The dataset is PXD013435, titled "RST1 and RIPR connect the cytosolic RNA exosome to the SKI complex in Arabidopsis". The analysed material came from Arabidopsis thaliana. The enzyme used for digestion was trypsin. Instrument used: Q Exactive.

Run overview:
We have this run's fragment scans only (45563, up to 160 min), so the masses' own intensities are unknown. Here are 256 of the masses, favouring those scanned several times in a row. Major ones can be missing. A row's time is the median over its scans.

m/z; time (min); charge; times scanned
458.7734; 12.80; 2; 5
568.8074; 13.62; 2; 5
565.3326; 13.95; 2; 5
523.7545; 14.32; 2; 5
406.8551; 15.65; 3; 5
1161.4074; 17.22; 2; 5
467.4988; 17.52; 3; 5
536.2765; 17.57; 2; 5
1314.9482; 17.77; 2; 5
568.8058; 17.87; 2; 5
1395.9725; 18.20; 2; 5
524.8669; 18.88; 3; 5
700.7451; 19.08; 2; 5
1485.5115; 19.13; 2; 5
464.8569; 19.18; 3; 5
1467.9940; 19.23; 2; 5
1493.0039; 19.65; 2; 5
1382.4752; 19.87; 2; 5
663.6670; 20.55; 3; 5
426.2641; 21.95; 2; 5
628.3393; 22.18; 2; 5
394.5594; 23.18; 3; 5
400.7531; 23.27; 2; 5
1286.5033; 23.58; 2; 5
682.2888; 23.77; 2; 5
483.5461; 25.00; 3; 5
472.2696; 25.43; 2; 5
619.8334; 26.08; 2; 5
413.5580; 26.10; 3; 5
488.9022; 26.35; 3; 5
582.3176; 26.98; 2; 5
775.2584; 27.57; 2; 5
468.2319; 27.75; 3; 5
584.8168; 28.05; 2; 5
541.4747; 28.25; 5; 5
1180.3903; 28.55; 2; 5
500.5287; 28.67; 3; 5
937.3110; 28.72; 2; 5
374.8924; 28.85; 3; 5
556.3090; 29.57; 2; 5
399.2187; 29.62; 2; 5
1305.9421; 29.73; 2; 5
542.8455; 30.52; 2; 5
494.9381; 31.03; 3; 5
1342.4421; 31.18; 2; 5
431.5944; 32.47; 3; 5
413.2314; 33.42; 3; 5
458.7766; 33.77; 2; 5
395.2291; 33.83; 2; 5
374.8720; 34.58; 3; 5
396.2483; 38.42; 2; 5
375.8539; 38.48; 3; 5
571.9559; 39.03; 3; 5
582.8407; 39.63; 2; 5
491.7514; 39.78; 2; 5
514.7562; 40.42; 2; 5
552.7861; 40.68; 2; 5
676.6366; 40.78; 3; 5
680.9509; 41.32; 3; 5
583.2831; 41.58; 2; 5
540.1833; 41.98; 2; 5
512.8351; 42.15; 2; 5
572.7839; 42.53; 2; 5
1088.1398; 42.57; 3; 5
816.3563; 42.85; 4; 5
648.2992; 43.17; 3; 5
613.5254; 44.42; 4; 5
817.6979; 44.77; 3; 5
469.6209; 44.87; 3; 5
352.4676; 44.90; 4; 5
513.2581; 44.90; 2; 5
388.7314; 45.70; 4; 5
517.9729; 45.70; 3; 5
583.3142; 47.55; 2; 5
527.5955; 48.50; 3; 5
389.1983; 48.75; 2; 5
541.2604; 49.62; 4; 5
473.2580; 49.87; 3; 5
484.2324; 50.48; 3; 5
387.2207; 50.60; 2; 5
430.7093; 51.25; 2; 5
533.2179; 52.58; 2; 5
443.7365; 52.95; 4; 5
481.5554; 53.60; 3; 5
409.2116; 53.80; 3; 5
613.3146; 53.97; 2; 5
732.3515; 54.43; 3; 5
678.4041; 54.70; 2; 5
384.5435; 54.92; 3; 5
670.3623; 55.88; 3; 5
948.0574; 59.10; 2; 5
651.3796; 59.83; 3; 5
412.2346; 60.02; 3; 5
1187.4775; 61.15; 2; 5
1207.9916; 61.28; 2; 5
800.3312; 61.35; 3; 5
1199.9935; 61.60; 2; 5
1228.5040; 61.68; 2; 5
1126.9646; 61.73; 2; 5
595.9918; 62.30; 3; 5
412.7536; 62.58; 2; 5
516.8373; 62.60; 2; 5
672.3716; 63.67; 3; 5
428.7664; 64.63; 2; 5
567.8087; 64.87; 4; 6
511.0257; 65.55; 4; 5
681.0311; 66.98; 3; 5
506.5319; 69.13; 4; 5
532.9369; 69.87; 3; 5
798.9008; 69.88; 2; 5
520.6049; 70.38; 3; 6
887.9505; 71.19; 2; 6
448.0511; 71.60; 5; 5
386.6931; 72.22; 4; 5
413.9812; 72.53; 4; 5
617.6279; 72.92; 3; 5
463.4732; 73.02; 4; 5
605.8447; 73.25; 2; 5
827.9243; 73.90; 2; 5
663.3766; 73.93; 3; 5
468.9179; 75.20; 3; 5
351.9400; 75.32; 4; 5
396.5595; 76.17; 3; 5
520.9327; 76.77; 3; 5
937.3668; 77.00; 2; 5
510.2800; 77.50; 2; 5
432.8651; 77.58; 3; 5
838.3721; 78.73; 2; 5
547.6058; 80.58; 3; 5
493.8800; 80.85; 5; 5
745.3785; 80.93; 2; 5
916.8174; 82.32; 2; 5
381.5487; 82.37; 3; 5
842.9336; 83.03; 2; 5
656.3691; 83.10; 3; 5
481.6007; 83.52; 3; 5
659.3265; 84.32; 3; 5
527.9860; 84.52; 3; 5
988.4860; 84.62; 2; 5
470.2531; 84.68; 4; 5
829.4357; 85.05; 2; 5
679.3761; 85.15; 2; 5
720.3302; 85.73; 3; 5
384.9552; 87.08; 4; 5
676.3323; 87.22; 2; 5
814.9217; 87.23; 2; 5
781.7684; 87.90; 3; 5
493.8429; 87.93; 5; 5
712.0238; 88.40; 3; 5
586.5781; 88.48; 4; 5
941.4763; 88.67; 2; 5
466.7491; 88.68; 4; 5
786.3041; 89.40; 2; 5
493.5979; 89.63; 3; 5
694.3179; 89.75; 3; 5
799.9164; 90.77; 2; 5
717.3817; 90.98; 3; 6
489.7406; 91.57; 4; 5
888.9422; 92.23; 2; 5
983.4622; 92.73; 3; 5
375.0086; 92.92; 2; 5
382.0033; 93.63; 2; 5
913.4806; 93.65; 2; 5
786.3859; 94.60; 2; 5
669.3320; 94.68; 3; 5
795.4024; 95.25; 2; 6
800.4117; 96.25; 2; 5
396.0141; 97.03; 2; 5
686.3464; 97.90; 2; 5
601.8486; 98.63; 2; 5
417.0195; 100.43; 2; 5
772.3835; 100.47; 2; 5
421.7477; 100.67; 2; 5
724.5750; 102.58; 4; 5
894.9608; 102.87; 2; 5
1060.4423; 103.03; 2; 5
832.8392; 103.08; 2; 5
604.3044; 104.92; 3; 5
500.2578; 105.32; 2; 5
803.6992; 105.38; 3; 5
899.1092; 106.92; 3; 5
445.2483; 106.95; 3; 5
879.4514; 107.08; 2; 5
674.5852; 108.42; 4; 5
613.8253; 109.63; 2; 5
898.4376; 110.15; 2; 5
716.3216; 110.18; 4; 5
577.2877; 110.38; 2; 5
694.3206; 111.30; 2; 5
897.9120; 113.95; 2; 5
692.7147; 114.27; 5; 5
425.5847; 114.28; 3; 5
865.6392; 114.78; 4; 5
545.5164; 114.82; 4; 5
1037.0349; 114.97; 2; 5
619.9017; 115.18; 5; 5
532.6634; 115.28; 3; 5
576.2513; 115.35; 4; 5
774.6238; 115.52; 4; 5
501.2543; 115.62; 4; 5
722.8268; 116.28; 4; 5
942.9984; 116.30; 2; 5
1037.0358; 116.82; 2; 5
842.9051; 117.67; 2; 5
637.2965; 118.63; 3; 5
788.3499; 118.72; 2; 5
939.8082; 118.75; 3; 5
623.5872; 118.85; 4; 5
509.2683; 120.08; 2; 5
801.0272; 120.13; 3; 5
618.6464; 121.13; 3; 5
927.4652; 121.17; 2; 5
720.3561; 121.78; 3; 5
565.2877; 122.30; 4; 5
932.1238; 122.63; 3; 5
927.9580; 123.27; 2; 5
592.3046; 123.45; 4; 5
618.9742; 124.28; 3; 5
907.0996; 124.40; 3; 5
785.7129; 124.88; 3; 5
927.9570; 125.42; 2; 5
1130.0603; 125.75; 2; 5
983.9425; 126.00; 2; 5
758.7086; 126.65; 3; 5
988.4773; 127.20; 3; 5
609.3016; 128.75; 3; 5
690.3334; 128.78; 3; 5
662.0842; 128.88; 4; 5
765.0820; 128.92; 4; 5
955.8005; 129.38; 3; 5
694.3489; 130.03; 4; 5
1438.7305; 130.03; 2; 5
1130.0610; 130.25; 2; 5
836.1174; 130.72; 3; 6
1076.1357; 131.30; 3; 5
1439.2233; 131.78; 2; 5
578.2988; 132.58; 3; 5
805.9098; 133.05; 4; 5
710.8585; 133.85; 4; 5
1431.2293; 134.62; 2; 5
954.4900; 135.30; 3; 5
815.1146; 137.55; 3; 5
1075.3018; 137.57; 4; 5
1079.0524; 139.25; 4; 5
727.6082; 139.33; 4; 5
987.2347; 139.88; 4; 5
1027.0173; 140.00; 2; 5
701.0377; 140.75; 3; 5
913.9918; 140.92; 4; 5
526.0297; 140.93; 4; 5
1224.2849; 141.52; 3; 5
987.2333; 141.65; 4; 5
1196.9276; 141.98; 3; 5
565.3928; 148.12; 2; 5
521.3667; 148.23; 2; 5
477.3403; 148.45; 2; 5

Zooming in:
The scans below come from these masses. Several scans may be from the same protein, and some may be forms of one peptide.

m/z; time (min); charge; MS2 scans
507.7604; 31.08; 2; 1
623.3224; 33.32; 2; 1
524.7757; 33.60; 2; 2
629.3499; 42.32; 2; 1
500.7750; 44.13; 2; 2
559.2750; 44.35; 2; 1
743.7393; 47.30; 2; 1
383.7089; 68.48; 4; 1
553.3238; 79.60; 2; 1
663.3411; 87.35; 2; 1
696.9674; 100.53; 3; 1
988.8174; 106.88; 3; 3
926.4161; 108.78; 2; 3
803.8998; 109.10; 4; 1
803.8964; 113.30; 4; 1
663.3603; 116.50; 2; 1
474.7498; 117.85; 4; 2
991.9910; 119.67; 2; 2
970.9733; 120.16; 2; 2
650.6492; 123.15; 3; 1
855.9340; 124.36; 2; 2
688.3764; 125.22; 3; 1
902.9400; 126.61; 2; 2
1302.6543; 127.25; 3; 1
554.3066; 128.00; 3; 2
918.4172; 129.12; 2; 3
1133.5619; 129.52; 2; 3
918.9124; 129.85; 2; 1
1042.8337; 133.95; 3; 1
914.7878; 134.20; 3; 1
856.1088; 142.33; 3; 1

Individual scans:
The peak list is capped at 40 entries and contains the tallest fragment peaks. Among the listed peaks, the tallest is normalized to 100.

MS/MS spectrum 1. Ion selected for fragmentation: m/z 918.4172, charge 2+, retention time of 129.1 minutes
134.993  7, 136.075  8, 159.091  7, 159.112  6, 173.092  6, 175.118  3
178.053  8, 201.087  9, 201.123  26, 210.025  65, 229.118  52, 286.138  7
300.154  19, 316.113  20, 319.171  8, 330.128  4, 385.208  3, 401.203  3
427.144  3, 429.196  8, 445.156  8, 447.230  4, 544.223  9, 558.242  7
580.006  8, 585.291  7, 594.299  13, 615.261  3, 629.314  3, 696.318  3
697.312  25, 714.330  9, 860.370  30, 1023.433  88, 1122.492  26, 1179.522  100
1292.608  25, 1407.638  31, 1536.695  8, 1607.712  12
Marked peaks: 175.12 is y1 +R | 1292.61 is y11 | 1407.64 is y12 +D | 1536.70 is y13 +E | 1607.71 is y14 +A | 229.12 is b2 +EV | 300.15 is b3 +A | 429.20 is b4 +E | 544.22 is b5 +D | 696.32 is b13-H2O++ | 201.12 is a2 | 401.20 is a4 | 316.11 is internal AED
Leading candidate: EVAEDHSSNVQGRHDR (90%)

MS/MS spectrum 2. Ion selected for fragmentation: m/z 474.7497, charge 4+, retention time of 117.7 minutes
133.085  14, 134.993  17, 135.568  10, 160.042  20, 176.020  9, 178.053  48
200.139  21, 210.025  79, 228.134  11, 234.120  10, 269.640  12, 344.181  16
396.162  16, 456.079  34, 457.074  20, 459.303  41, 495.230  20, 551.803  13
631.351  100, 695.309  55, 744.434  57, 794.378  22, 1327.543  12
Marked peaks: 459.30 is y4 | 631.35 is y6 +GD | 744.43 is y7 +I | 551.80 is y10++ +MNL | 396.16 is b4 | 495.23 is b5 +V | 695.31 is b7 +AE | 794.38 is b8 +V | 200.14 is internal NL-CO | 228.13 is internal NL
Leading candidate: SGHNVAEVMNLIGDVRGK (90%)

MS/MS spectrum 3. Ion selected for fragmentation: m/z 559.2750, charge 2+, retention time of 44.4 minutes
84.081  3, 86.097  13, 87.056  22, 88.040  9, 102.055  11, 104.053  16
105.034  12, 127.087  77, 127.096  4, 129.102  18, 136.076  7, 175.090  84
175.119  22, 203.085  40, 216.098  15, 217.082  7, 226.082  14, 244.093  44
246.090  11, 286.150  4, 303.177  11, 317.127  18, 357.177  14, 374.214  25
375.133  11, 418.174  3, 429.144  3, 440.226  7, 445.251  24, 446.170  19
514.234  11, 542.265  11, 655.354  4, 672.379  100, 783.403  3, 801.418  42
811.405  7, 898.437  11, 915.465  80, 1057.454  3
Marked peaks: 175.12 is y1 +R | 303.18 is y2 +Q | 374.21 is y3 +A | 445.25 is y4 +A | 672.38 is y6 +IN | 801.42 is y7 +E | 915.47 is y8 +N | 203.09 is b2 +AM | 317.13 is b3 +N | 446.17 is b4 +E | 286.15 is y2-NH3 | 542.27 is y5-NH3 | 655.35 is y6-NH3 | 783.40 is y7-H2O | 898.44 is y8-NH3 | 429.14 is b4-NH3 | 175.09 is a2 | 418.17 is a4 | 216.10 is internal NE-CO | 226.08 is internal NE-H2O | 244.09 is internal NE | 246.09 is internal MN | 357.18 is internal NEI | 375.13 is internal MNE | 86.10 is imm. L/I | 87.06 is imm. N | 102.06 is imm. E | 104.05 is imm. M
Leading candidate: AMNEINAAQR (99%)

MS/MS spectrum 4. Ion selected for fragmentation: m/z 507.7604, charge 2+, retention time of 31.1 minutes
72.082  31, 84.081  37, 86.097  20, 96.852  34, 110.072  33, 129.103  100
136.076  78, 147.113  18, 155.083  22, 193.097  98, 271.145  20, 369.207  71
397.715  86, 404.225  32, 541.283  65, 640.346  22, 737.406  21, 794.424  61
Marked peaks: 404.23 is y4 | 541.28 is y5 +H | 271.15 is y5++ | 640.35 is y6 +V | 737.41 is y7 +P | 369.21 is y7++ | 794.42 is y8 +G | 397.72 is y8++ | 193.10 is a2 | 155.08 is internal GP | 72.08 is imm. V | 110.07 is imm. H | 136.08 is imm. Y
Leading candidate: GYGPVHTGAR (99%)

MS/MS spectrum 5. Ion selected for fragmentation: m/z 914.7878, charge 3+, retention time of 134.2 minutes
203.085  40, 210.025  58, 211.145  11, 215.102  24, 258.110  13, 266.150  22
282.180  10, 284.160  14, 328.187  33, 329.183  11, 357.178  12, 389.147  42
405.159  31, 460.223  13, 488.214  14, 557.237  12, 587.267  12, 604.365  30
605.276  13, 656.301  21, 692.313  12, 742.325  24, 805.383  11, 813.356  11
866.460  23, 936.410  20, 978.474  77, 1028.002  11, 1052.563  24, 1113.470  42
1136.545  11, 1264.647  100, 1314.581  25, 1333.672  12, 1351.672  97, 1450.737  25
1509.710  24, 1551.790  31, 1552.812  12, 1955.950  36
Marked peaks: 604.37 is y5 | 866.46 is y7 +FD | 1052.56 is y9 +SV | 1264.65 is y11 +PD | 1351.67 is y12 +S | 1450.74 is y13 +V | 1551.79 is y14 +T | 1955.95 is y17 +PFC(cam) | 978.47 is y17++ | 1028.00 is y18++ +V | 203.09 is b2 +MA | 389.15 is b4 +AD | 488.21 is b5 +V | 1333.67 is y12-H2O | 460.22 is a5 | 215.10 is internal DV | 258.11 is internal AAD | 266.15 is internal SVP-H2O | 284.16 is internal SVP | 328.19 is internal DVL | 357.18 is internal AADV | 405.16 is internal PFC(cam) | 605.28 is internal PFC(cam)TV
Leading candidate: MAADVLSVPFC(cam)TVSPDSVFDTEVKK (99%)

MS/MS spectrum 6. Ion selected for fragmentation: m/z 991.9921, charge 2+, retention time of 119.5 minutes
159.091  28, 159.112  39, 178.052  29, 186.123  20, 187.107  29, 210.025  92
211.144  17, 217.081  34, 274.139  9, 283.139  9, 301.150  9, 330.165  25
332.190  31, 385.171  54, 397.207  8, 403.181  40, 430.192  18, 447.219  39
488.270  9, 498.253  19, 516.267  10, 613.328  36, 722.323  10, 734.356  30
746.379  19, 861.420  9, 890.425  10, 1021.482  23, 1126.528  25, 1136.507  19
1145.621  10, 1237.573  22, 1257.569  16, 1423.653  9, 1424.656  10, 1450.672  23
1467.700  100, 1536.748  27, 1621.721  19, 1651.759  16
Marked peaks: no ion series assigned
Leading candidate: not identified

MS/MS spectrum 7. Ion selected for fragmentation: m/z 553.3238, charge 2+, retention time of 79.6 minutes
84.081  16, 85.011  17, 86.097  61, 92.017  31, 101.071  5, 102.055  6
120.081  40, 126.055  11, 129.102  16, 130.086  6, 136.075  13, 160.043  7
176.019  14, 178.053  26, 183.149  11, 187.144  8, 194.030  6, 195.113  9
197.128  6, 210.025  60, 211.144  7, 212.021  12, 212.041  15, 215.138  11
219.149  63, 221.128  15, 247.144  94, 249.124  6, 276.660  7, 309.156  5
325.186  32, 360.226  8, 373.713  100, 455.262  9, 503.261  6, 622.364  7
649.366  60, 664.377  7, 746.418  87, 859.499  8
Marked peaks: 455.26 is y4 | 276.66 is y5++ +P | 649.37 is y6 +P | 325.19 is y6++ | 746.42 is y7 +P | 373.71 is y7++ | 859.50 is y8 +L | 247.14 is b2 +VF | 360.23 is b3 +L | 129.10 is y1-H2O | 130.09 is y1-NH3 | 219.15 is a2 | 183.15 is internal LP-CO | 195.11 is internal PP | 211.14 is internal LP | 309.16 is internal PPN | 503.26 is internal PPPPN | 84.08 is imm. K-NH3 | 86.10 is imm. L/I | 120.08 is imm. F
Leading candidate: VFLPPPPNPK (99%)

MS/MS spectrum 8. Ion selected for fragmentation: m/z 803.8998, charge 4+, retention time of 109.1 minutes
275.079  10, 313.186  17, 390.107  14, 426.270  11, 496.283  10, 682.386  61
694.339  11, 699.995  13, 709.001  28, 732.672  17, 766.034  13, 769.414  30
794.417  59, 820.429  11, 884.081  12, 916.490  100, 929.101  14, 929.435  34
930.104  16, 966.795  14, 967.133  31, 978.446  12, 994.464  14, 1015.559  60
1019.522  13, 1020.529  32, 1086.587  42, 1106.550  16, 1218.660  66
Marked peaks: 682.39 is y6 | 769.41 is y7 +S | 916.49 is y8 +F | 1015.56 is y9 +V | 1086.59 is y10 +A | 929.10 is y24+++ | 966.80 is y25+++ +L | 313.19 is b4 | 426.27 is b5 +L | 820.43 is b8 +HQE | 994.46 is b18++ | 732.67 is b20+++ +HA | 929.44 is y24+++ isotope | 967.13 is y25+++ isotope
Leading candidate: GAALLHQEGAREVYAC(cam)C(cam)THAVFSPPAIER as its M+2 isotope (90%)

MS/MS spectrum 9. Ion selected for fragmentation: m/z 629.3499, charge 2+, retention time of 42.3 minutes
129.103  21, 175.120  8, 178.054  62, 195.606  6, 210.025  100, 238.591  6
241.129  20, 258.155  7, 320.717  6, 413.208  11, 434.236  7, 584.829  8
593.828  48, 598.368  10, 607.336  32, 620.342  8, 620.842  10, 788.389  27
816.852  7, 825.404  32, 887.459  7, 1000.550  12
Marked peaks: 434.24 is y4 | 788.39 is y8 | 887.46 is y9 +V | 1000.55 is y10 +L | 258.16 is b2 +TR | 598.37 is b6 | 584.83 is b11++ | 241.13 is b2-NH3 | 620.34 is prec-H2O++ | 620.84 is prec-NH3++
Leading candidate: TRLVGAPETSRA (99%)

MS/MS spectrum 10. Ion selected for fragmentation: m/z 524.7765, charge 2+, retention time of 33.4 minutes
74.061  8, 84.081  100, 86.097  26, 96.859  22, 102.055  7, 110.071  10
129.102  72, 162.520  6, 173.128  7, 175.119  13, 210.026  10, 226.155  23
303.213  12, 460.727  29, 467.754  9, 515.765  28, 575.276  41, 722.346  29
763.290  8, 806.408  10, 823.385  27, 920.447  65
Marked peaks: 175.12 is y1 +R | 575.28 is y5 | 722.35 is y6 +F | 920.45 is y8 +PT | 460.73 is y8++ | 226.16 is b2 +KP | 515.77 is prec-H2O++ | 74.06 is imm. T | 84.08 is imm. K-NH3 | 102.06 is imm. E
Leading candidate: KPTFPESSR (99%)

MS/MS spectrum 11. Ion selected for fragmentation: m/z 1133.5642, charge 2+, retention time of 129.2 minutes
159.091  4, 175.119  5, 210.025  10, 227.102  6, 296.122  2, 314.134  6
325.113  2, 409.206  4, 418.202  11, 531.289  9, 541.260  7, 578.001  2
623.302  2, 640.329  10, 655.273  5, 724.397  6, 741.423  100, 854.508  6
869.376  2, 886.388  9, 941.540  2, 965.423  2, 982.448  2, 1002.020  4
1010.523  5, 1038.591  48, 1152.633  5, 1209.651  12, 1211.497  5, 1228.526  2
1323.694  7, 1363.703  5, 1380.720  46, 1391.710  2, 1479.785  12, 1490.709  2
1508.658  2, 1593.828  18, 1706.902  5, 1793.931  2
Marked peaks: 175.12 is y1 +R | 418.20 is y3 +NE | 531.29 is y4 +I | 741.42 is y6 +PI | 854.51 is y7 +I | 941.54 is y8 +S | 1038.59 is y9 +P | 1152.63 is y10 +N | 1209.65 is y11 +G | 1323.69 is y12 +N | 1380.72 is y13 +G | 1479.79 is y14 +V | 1593.83 is y15 +N | 1706.90 is y16 +L | 1793.93 is y17 +S | 1010.52 is y19++ +PE | 886.39 is b8 | 1228.53 is b12 | 724.40 is y6-NH3 | 1363.70 is y13-NH3 | 1002.02 is y19-NH3++ | 655.27 is b6-H2O | 869.38 is b8-NH3 | 1211.50 is b12-NH3 | 1508.66 is b15-NH3 | 227.10 is internal PE | 296.12 is internal PES-H2O | 314.13 is internal PES | 541.26 is internal PESLN | 640.33 is internal PESLNV
Leading candidate: DMPESLNVGNGNPSIPIINER (99%)

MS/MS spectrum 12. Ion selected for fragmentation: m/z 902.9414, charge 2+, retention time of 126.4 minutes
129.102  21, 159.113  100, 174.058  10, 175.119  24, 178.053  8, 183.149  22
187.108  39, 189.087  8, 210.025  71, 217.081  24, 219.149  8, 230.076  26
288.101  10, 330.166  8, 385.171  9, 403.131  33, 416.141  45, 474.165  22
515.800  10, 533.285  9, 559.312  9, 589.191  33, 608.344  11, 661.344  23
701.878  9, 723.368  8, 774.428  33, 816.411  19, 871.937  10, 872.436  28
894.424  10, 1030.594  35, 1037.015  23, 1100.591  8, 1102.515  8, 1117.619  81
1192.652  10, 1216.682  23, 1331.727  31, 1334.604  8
Marked peaks: 175.12 is y1 +R | 533.29 is y4 +QMV | 661.34 is y5 +Q | 774.43 is y6 +I | 515.80 is y8++ +KQ | 1117.62 is y9 +S | 559.31 is y9++ | 1216.68 is y10 +V | 701.88 is y12++ +AD | 816.41 is y14++ +ND | 174.06 is b1 +(ac)-M | 288.10 is b2 +N | 403.13 is b3 +D | 474.17 is b4 +A | 589.19 is b5 +D | 1100.59 is y9-NH3 | 894.42 is prec-NH3++ | 159.11 is internal VS-CO | 187.11 is internal VS | 230.08 is internal ND | 416.14 is internal NDAD
Leading candidate: (ac)-MNDADVSKQIQQMVR (99%)

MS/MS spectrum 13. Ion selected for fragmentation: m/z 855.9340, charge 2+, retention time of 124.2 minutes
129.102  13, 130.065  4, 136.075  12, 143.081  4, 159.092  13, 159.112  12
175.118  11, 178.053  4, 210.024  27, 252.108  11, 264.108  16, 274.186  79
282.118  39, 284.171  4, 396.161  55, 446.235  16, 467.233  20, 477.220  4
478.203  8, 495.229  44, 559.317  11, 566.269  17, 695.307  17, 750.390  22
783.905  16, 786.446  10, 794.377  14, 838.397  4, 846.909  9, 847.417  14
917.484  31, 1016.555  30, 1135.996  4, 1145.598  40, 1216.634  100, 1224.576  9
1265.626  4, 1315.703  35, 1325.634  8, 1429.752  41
Against scan 2, this peptide measures about 185.12 Da lighter. Recurring here: that scan's b4, b5, b7 and b8. Moved by the same mass: scan 2's y4 to 274.19 (y2 here), y6 to 446.24 (y4 here), y7 to 559.32 (y5 here).
Marked peaks: 175.12 is y1 +R | 274.19 is y2 +V | 446.24 is y4 +GD | 559.32 is y5 +I | 786.45 is y7 +NL | 917.48 is y8 +M | 1016.56 is y9 +V | 1145.60 is y10 +E | 1216.63 is y11 +A | 1315.70 is y12 +V | 1429.75 is y13 +N | 783.91 is y14++ +H | 282.12 is b3 +SGH | 396.16 is b4 +N | 495.23 is b5 +V | 566.27 is b6 +A | 695.31 is b7 +E | 794.38 is b8 +V | 1265.63 is b12 | 264.11 is b3-H2O | 477.22 is b5-H2O | 478.20 is b5-NH3 | 467.23 is a5 | 847.42 is prec-NH3++ | 252.11 is internal HN
Leading candidate: SGHNVAEVMNLIGDVR (99%)

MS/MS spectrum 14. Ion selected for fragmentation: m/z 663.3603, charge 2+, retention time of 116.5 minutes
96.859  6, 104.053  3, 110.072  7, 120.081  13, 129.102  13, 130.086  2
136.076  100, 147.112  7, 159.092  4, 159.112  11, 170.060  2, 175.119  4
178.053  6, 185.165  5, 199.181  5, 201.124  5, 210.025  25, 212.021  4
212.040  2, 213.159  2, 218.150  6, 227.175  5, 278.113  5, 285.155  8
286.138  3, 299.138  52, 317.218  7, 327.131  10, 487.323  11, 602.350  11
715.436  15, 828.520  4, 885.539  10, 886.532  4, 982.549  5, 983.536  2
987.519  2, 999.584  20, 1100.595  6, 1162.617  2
Marked peaks: 147.11 is y1 +K | 218.15 is y2 +A | 317.22 is y3 +V | 487.32 is y5 +GL | 602.35 is y6 +D | 715.44 is y7 +I | 828.52 is y8 +L | 885.54 is y9 +G | 999.58 is y10 +N | 327.13 is b2 +YY | 129.10 is y1-H2O | 130.09 is y1-NH3 | 201.12 is y2-NH3 | 982.55 is y10-NH3 | 299.14 is a2 | 185.17 is internal LV-CO | 199.18 is internal LI-CO | 213.16 is internal LV | 227.18 is internal LI | 278.11 is internal YN | 285.16 is internal NGL | 286.14 is internal IDG | 136.08 is imm. Y
Leading candidate: YYNGLIDGLVAK (99%)

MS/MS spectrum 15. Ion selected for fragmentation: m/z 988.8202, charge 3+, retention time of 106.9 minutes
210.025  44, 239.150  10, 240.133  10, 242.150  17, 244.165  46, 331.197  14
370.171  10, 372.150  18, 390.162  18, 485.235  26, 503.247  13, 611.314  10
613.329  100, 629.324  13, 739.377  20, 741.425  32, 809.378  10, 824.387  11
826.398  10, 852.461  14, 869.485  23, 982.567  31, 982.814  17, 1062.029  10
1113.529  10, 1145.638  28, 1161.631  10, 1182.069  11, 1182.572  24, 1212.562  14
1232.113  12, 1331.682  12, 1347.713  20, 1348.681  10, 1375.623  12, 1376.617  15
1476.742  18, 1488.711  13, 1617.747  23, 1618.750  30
Marked peaks: no ion series assigned
Leading candidate: no confident match

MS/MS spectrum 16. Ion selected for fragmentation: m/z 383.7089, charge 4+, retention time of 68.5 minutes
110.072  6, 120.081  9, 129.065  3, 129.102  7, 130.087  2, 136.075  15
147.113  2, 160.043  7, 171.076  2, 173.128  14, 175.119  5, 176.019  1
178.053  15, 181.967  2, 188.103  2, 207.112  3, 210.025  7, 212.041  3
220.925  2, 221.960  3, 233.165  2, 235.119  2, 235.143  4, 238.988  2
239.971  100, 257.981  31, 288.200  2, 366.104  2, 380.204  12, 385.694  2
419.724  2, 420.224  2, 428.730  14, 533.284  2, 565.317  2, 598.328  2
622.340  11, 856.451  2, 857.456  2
Marked peaks: 175.12 is y1 +R | 565.32 is y5 | 622.34 is y6 +G | 380.20 is y7++ +H | 856.45 is y8 +P | 428.73 is y8++ | 188.10 is a2 | 110.07 is imm. H | 120.08 is imm. F | 857.46 is y8 isotope
Leading candidate: NTTVFLPHGPGHVR (90%)

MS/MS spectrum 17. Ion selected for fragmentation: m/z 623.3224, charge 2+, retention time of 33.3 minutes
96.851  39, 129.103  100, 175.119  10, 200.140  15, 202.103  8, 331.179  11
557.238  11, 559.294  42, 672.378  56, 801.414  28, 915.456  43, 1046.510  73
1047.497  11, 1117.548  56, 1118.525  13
Against scan 3, the neutral mass is about 128.09 Da heavier. Recurring here: that scan's y1, y6, y7 and y8. Shifted by that mass: that scan's b2 to 331.18 (b3 here).
Marked peaks: 175.12 is y1 +R | 559.29 is y5 | 672.38 is y6 +I | 801.41 is y7 +E | 915.46 is y8 +N | 1046.51 is y9 +M | 1117.55 is y10 +A | 200.14 is b2 +KA | 331.18 is b3 +M | 557.24 is b5-NH3
Leading candidate: KAMNEINAAQR (99%)

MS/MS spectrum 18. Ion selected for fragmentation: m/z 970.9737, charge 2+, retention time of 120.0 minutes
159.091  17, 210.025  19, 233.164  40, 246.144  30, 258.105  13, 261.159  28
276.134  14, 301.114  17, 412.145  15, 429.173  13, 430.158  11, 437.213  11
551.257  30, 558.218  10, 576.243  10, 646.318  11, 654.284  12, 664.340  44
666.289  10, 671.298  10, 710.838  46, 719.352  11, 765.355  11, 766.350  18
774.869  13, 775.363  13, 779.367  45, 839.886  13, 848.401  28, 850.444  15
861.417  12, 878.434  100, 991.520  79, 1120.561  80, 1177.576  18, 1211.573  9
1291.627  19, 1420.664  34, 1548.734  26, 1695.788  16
Marked peaks: no ion series assigned
Leading candidate: none found

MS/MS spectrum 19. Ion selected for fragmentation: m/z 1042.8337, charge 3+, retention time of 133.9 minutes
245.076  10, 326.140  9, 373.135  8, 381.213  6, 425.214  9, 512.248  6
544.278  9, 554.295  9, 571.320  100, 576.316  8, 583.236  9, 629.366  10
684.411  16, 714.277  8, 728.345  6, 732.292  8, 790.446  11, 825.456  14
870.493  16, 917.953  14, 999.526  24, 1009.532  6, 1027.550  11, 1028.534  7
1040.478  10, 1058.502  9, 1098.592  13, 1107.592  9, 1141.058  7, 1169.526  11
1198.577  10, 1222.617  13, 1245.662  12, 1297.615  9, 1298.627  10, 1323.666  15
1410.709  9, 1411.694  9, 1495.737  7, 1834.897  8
Marked peaks: no ion series assigned
Leading candidate: unassigned

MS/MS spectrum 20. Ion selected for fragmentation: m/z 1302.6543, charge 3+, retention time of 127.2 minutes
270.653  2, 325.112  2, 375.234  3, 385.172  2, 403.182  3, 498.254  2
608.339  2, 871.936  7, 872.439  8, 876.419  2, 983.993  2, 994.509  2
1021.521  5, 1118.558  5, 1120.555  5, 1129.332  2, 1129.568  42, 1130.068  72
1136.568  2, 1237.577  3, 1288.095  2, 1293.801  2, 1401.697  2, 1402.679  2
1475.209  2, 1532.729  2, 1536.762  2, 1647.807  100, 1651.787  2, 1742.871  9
Marked peaks: no ion series assigned
Leading candidate: no peptide assigned

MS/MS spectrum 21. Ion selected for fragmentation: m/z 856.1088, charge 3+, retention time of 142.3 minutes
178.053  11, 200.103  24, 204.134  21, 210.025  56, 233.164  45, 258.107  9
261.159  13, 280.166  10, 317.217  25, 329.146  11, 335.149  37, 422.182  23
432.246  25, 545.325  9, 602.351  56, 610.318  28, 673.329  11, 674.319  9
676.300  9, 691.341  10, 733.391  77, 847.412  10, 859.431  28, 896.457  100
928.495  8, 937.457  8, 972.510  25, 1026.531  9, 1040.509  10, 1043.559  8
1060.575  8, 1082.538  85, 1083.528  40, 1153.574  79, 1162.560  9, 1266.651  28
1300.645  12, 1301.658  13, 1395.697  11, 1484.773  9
Marked peaks: 204.13 is y2 +GK | 317.22 is y3 +L | 432.25 is y4 +D | 545.33 is y5 +L | 602.35 is y6 +G | 733.39 is y7 +M | 896.46 is y8 +Y | 1082.54 is y9 +W | 1153.57 is y10 +A | 1266.65 is y11 +I | 1395.70 is y12 +E | 261.16 is b2 +LF | 691.34 is b7 | 859.43 is b9 +PA | 972.51 is b10 +L | 1043.56 is b11 +A | 1300.65 is b13 +QE | 1484.77 is b15 +IA | 673.33 is b7-H2O | 674.32 is b7-NH3 | 1026.53 is b11-NH3 | 233.16 is a2 | 200.10 is internal AQ | 258.11 is internal QE | 329.15 is internal AQE | 610.32 is internal PALAQE | 1301.66 is b13 isotope
Leading candidate: LFSGTANPALAQEIAWYMGLDLGK (99%)

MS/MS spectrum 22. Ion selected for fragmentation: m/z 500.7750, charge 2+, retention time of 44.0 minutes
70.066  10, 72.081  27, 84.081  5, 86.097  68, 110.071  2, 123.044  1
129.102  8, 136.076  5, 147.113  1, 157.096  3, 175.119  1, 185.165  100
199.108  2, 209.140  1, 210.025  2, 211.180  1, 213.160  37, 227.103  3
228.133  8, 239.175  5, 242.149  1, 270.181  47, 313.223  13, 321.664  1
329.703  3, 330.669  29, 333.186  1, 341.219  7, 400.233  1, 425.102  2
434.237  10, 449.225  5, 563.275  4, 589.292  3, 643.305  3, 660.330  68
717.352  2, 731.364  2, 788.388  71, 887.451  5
Compared with scan 9, the neutral mass is about 257.15 Da lighter. The peaks in common include that scan's y4, y8 and y9. Moved by the same mass: scan 9's b6 to 341.22 (b4 here).
Marked peaks: 333.19 is y3 +SRA | 434.24 is y4 +T | 563.28 is y5 +E | 660.33 is y6 +P | 330.67 is y6++ | 731.36 is y7 +A | 788.39 is y8 +G | 887.45 is y9 +V | 213.16 is b2 +LV | 270.18 is b3 +G | 341.22 is b4 +A | 643.31 is y6-NH3 | 321.66 is y6-H2O++ | 185.17 is a2 | 313.22 is a4 | 129.10 is internal VG-CO | 157.10 is internal VG | 199.11 is internal PE-CO | 227.10 is internal PE | 228.13 is internal VGA | 70.07 is imm. P | 72.08 is imm. V | 86.10 is imm. L/I
Leading candidate: LVGAPETSRA (99%)

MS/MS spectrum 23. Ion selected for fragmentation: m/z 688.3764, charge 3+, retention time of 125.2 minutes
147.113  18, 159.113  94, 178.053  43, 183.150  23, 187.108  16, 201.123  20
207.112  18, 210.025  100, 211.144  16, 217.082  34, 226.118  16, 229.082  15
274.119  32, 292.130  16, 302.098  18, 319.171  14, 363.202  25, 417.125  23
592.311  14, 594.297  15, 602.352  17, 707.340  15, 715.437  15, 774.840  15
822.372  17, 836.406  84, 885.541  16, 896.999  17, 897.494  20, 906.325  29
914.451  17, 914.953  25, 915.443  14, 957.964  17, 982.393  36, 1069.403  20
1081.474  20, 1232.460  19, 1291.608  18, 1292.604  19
Against scan 14, the neutral mass is about 737.40 Da heavier. Recurring here: that scan's y1, y6, y7 and y9.
Marked peaks: 147.11 is y1 +K | 159.11 is y3++ +VA | 602.35 is y6 +DGL | 715.44 is y7 +I | 885.54 is y9 +GL | 897.00 is y17++ | 201.12 is y2-NH3 | 592.31 is b7-NH3 | 226.12 is internal PGA | 897.49 is y17++ isotope
Leading candidate: GVNPGAIKYYN(deam)GLIDGLVAK (75%)

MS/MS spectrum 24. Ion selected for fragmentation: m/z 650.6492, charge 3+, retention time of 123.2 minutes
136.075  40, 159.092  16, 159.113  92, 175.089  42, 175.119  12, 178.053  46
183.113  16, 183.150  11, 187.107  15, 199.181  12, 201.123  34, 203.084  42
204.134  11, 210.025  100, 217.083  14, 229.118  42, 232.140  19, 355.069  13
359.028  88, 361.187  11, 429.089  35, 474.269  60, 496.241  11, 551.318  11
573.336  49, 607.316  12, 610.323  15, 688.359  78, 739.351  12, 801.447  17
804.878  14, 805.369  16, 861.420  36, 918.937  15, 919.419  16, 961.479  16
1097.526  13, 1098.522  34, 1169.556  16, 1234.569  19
Marked peaks: 175.12 is y1 +R | 232.14 is y2 +G | 361.19 is y3 +E | 474.27 is y4 +L | 573.34 is y5 +V | 688.36 is y6 +D | 801.45 is y7 +L | 961.48 is y8 +C(cam) | 1234.57 is y11 +GTD | 739.35 is y13++ +DK | 804.88 is y14++ +M | 861.42 is y15++ +I | 918.94 is y16++ +D | 229.12 is b2 +LD | 201.12 is a2
Leading candidate: LDIMDKGTDC(cam)LDVLEGR (99%)

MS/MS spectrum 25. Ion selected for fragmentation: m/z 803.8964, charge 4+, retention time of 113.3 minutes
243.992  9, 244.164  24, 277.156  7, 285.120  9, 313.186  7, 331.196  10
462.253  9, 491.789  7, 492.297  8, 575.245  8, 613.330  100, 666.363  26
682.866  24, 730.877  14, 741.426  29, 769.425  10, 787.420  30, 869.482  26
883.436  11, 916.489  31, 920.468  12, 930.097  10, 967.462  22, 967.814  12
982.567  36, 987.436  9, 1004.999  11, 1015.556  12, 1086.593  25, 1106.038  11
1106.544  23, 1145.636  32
Marked peaks: 769.43 is y7 | 916.49 is y8 +F | 1015.56 is y9 +V | 1086.59 is y10 +A | 313.19 is b4
Leading candidate: GAALLHQEGAREVYAC(cam)C(cam)THAVFSPPAIER as its M+2 isotope (50%) / GAALLHEEGAREVYAC(cam)C(cam)THAVFSPPAIER as its M+1 isotope (5%)

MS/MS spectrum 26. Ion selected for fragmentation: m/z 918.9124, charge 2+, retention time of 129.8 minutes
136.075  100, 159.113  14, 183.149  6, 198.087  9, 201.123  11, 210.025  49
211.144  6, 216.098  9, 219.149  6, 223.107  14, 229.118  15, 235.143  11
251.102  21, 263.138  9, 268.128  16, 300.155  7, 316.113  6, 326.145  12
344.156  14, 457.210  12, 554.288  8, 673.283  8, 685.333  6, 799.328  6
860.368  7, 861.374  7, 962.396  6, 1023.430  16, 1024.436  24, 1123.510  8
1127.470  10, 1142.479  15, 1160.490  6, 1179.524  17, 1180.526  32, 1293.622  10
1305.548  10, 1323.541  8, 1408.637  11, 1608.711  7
Marked peaks: 1293.62 is y11 | 1408.64 is y12 +D | 1608.71 is y14 +AE | 229.12 is b2 +EV | 300.16 is b3 +A | 201.12 is a2
Leading candidate: EVAEDHSSNVQ(deam)GRHDR (25%) / EVAEDHSSN(deam)VQGRHDR (25%)

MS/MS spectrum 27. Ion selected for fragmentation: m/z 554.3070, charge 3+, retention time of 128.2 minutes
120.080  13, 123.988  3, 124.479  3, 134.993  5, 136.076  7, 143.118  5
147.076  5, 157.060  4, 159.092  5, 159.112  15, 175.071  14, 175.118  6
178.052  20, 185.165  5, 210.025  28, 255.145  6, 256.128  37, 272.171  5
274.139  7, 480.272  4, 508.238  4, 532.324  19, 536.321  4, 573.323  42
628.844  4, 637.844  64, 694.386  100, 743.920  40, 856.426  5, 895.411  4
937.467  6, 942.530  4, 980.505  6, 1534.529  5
Marked peaks: 175.12 is y1 +R | 272.17 is y2 +P | 532.32 is y4 +FL | 480.27 is y8++ | 573.32 is y10++ +SV | 637.84 is y11++ +E | 694.39 is y12++ +L | 743.92 is y13++ +V | 175.07 is b2 +SS | 274.14 is b3 +V | 255.15 is y2-NH3 | 628.84 is y11-H2O++ | 157.06 is b2-H2O | 256.13 is b3-H2O | 147.08 is a2 | 120.08 is imm. F
Leading candidate: SSVLESVVGRDFLPR (99%)

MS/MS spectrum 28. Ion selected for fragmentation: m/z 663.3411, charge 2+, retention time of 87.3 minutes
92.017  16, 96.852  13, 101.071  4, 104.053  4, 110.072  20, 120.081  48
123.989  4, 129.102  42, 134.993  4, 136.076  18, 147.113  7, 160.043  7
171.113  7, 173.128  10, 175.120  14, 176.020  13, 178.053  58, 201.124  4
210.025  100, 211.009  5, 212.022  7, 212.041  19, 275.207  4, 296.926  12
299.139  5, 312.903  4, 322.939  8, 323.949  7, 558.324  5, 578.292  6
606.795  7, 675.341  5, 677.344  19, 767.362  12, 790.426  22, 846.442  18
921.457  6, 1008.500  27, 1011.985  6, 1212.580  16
Marked peaks: 147.11 is y1 +K | 275.21 is y2 +K | 677.34 is y6 | 790.43 is y7 +I | 921.46 is y8 +M | 1008.50 is y9 +S | 578.29 is y10++ +F | 1212.58 is y11 +G | 606.80 is y11++ | 171.11 is b2 +IG | 129.10 is y1-H2O | 104.05 is imm. M | 120.08 is imm. F
Leading candidate: IGFSMISDAEKK (99%)

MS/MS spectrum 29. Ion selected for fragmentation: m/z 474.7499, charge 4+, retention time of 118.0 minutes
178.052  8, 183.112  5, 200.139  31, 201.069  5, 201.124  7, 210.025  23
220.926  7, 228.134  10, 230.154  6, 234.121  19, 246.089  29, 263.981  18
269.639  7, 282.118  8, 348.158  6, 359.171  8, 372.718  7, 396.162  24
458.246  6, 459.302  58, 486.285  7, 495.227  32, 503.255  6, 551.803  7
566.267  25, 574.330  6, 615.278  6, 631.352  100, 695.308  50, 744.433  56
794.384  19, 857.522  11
The same precursor as scan 2 and at about the same time. Recurring here: that scan's b4, b5, b7, b8, y4, y6, y7 and y10++.
Marked peaks: 459.30 is y4 | 230.15 is y4++ | 574.33 is y5 +D | 631.35 is y6 +G | 744.43 is y7 +I | 372.72 is y7++ | 857.52 is y8 +L | 486.29 is y9++ +N | 551.80 is y10++ +M | 282.12 is b3 +SGH | 396.16 is b4 +N | 495.23 is b5 +V | 566.27 is b6 +A | 695.31 is b7 +E | 348.16 is b7++ | 794.38 is b8 +V | 200.14 is internal NL-CO | 228.13 is internal NL | 246.09 is internal MN | 359.17 is internal MNL
Leading candidate: SGHNVAEVMNLIGDVRGK (99%)

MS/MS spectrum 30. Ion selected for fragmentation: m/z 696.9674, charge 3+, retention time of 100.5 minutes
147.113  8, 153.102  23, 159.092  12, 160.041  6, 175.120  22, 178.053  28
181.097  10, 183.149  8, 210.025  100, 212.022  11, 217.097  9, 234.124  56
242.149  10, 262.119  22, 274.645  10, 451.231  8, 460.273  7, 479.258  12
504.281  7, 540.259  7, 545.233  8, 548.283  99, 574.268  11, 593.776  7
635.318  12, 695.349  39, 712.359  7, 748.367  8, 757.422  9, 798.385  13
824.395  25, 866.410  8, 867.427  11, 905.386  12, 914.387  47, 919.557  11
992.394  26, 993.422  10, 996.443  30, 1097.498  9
Marked peaks: 175.12 is y1 +R | 451.23 is y3 +FE | 548.28 is y4 +P | 274.65 is y4++ | 695.35 is y5 +F | 824.40 is y6 +E | 996.44 is y8 +GD | 1097.50 is y9 +T | 914.39 is y16++ | 262.12 is b2 +NF | 905.39 is y16-H2O++ | 234.12 is a2
Leading candidate: NFSARDDGETGDEFPFER (90%)

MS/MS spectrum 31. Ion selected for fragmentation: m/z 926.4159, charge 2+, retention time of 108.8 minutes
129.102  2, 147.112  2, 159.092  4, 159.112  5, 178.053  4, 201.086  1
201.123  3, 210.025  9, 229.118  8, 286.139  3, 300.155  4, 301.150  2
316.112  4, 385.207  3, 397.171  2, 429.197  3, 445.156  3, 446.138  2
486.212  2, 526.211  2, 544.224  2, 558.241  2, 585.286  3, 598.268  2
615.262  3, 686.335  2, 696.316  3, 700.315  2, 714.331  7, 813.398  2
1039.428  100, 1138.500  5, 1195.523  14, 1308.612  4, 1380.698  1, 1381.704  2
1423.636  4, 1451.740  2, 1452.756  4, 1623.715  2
Marked peaks: 1308.61 is y11 | 1423.64 is y12 +D | 1623.72 is y14 +AE | 229.12 is b2 +EV | 300.16 is b3 +A | 429.20 is b4 +E | 544.22 is b5 +D | 526.21 is b5-H2O | 696.32 is b13-H2O++ | 201.12 is a2
Leading candidate: EVAEDHSSNVQGRH(ox)DR (20%) / EVAEDH(ox)SSNVQGRHDR (15%)

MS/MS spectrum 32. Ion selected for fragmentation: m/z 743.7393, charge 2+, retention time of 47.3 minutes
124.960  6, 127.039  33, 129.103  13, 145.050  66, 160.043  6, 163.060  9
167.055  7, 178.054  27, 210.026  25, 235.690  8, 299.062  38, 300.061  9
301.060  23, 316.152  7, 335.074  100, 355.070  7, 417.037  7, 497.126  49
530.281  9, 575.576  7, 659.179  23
Marked peaks: no ion series assigned
Leading candidate: unknown

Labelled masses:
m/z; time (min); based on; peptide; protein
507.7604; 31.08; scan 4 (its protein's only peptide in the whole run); GYGPVHTGAR; NAT5 (or a close relative) (rests on one peptide)
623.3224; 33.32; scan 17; KAMNEINAAQR; HIR4
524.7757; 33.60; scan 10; KPTFPESSR; TIF3C1
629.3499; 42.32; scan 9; TRLVGAPETSRA; VHA-E2
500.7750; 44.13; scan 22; LVGAPETSRA; VHA-E2
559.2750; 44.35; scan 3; AMNEINAAQR; HIR4
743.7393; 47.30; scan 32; not assigned; -
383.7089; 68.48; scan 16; NTTVFLPHGPGHVR; HIR4
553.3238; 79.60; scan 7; VFLPPPPNPK; VHA-E2
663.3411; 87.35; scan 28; IGFSMISDAEKK; OASA1
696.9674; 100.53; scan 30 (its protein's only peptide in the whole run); NFSARDDGETGDEFPFER; SAT4 (rests on one peptide)
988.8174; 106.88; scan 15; not assigned; -
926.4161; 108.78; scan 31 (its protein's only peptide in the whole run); EVAEDHSSNVQGRH(ox)DR (only a guess); Uncharacterized protein (A0A178W9K2), if the peptide is right (rests on one peptide)
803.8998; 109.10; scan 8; GAALLHQEGAREVYAC(cam)C(cam)THAVFSPPAIER as its M+2 isotope; PRS1
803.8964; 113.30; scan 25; GAALLHQEGAREVYAC(cam)C(cam)THAVFSPPAIER as its M+2 isotope (uncertain); PRS1, if the peptide is right
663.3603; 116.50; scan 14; YYNGLIDGLVAK; TGG1
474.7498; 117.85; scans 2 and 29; SGHNVAEVMNLIGDVRGK; PRS1
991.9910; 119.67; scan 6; not assigned; -
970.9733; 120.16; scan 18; not assigned; -
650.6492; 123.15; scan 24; LDIMDKGTDC(cam)LDVLEGR; DRP1C
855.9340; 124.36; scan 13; SGHNVAEVMNLIGDVR; PRS1
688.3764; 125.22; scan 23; GVNPGAIKYYN(deam)GLIDGLVAK (uncertain); TGG1, if the peptide is right
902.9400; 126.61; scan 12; (ac)-MNDADVSKQIQQMVR; VHA-E2
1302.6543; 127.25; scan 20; not assigned; -
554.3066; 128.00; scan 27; SSVLESVVGRDFLPR; DRP1C
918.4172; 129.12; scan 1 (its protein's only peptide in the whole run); EVAEDHSSNVQGRHDR; Uncharacterized protein (A0A178W9K2) (rests on one peptide)
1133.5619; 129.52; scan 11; DMPESLNVGNGNPSIPIINER; PRS1
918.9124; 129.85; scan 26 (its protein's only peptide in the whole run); EVAEDHSSNVQ(deam)GRHDR (only a guess); Uncharacterized protein (A0A178W9K2), if the peptide is right (rests on one peptide)
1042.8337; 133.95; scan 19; not assigned; -
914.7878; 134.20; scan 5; MAADVLSVPFC(cam)TVSPDSVFDTEVKK; F19K16.1
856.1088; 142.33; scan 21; LFSGTANPALAQEIAWYMGLDLGK; PRS1

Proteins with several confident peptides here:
- Scans 2, 8, 11, 13, 21 and 29: 5 peptides of Ribose-phosphate pyrophosphokinase 1, chloroplastic (PRS1, Q42581). These scans cover residues 51-71, 95-118, 287-304 and 322-350 of its 403 residues. Scan 25 may belong here too.
- Scans 3, 16 and 17: 3 peptides of Hypersensitive-induced response protein 4 (HIR4, Q9FHM7). These scans cover residues 161-171 and 257-270 of its 292 residues.
- Scans 7, 9, 12 and 22: 4 peptides of V-type proton ATPase subunit E2 (VHA-E2, Q9C9Z8). These scans cover residues 1-15, 170-179 and 224-235 of its 235 residues.
- Scans 24 and 27: 2 peptides of Phragmoplastin DRP1C (DRP1C, Q8LF21). These scans cover residues 49-63 and 214-230 of its 614 residues.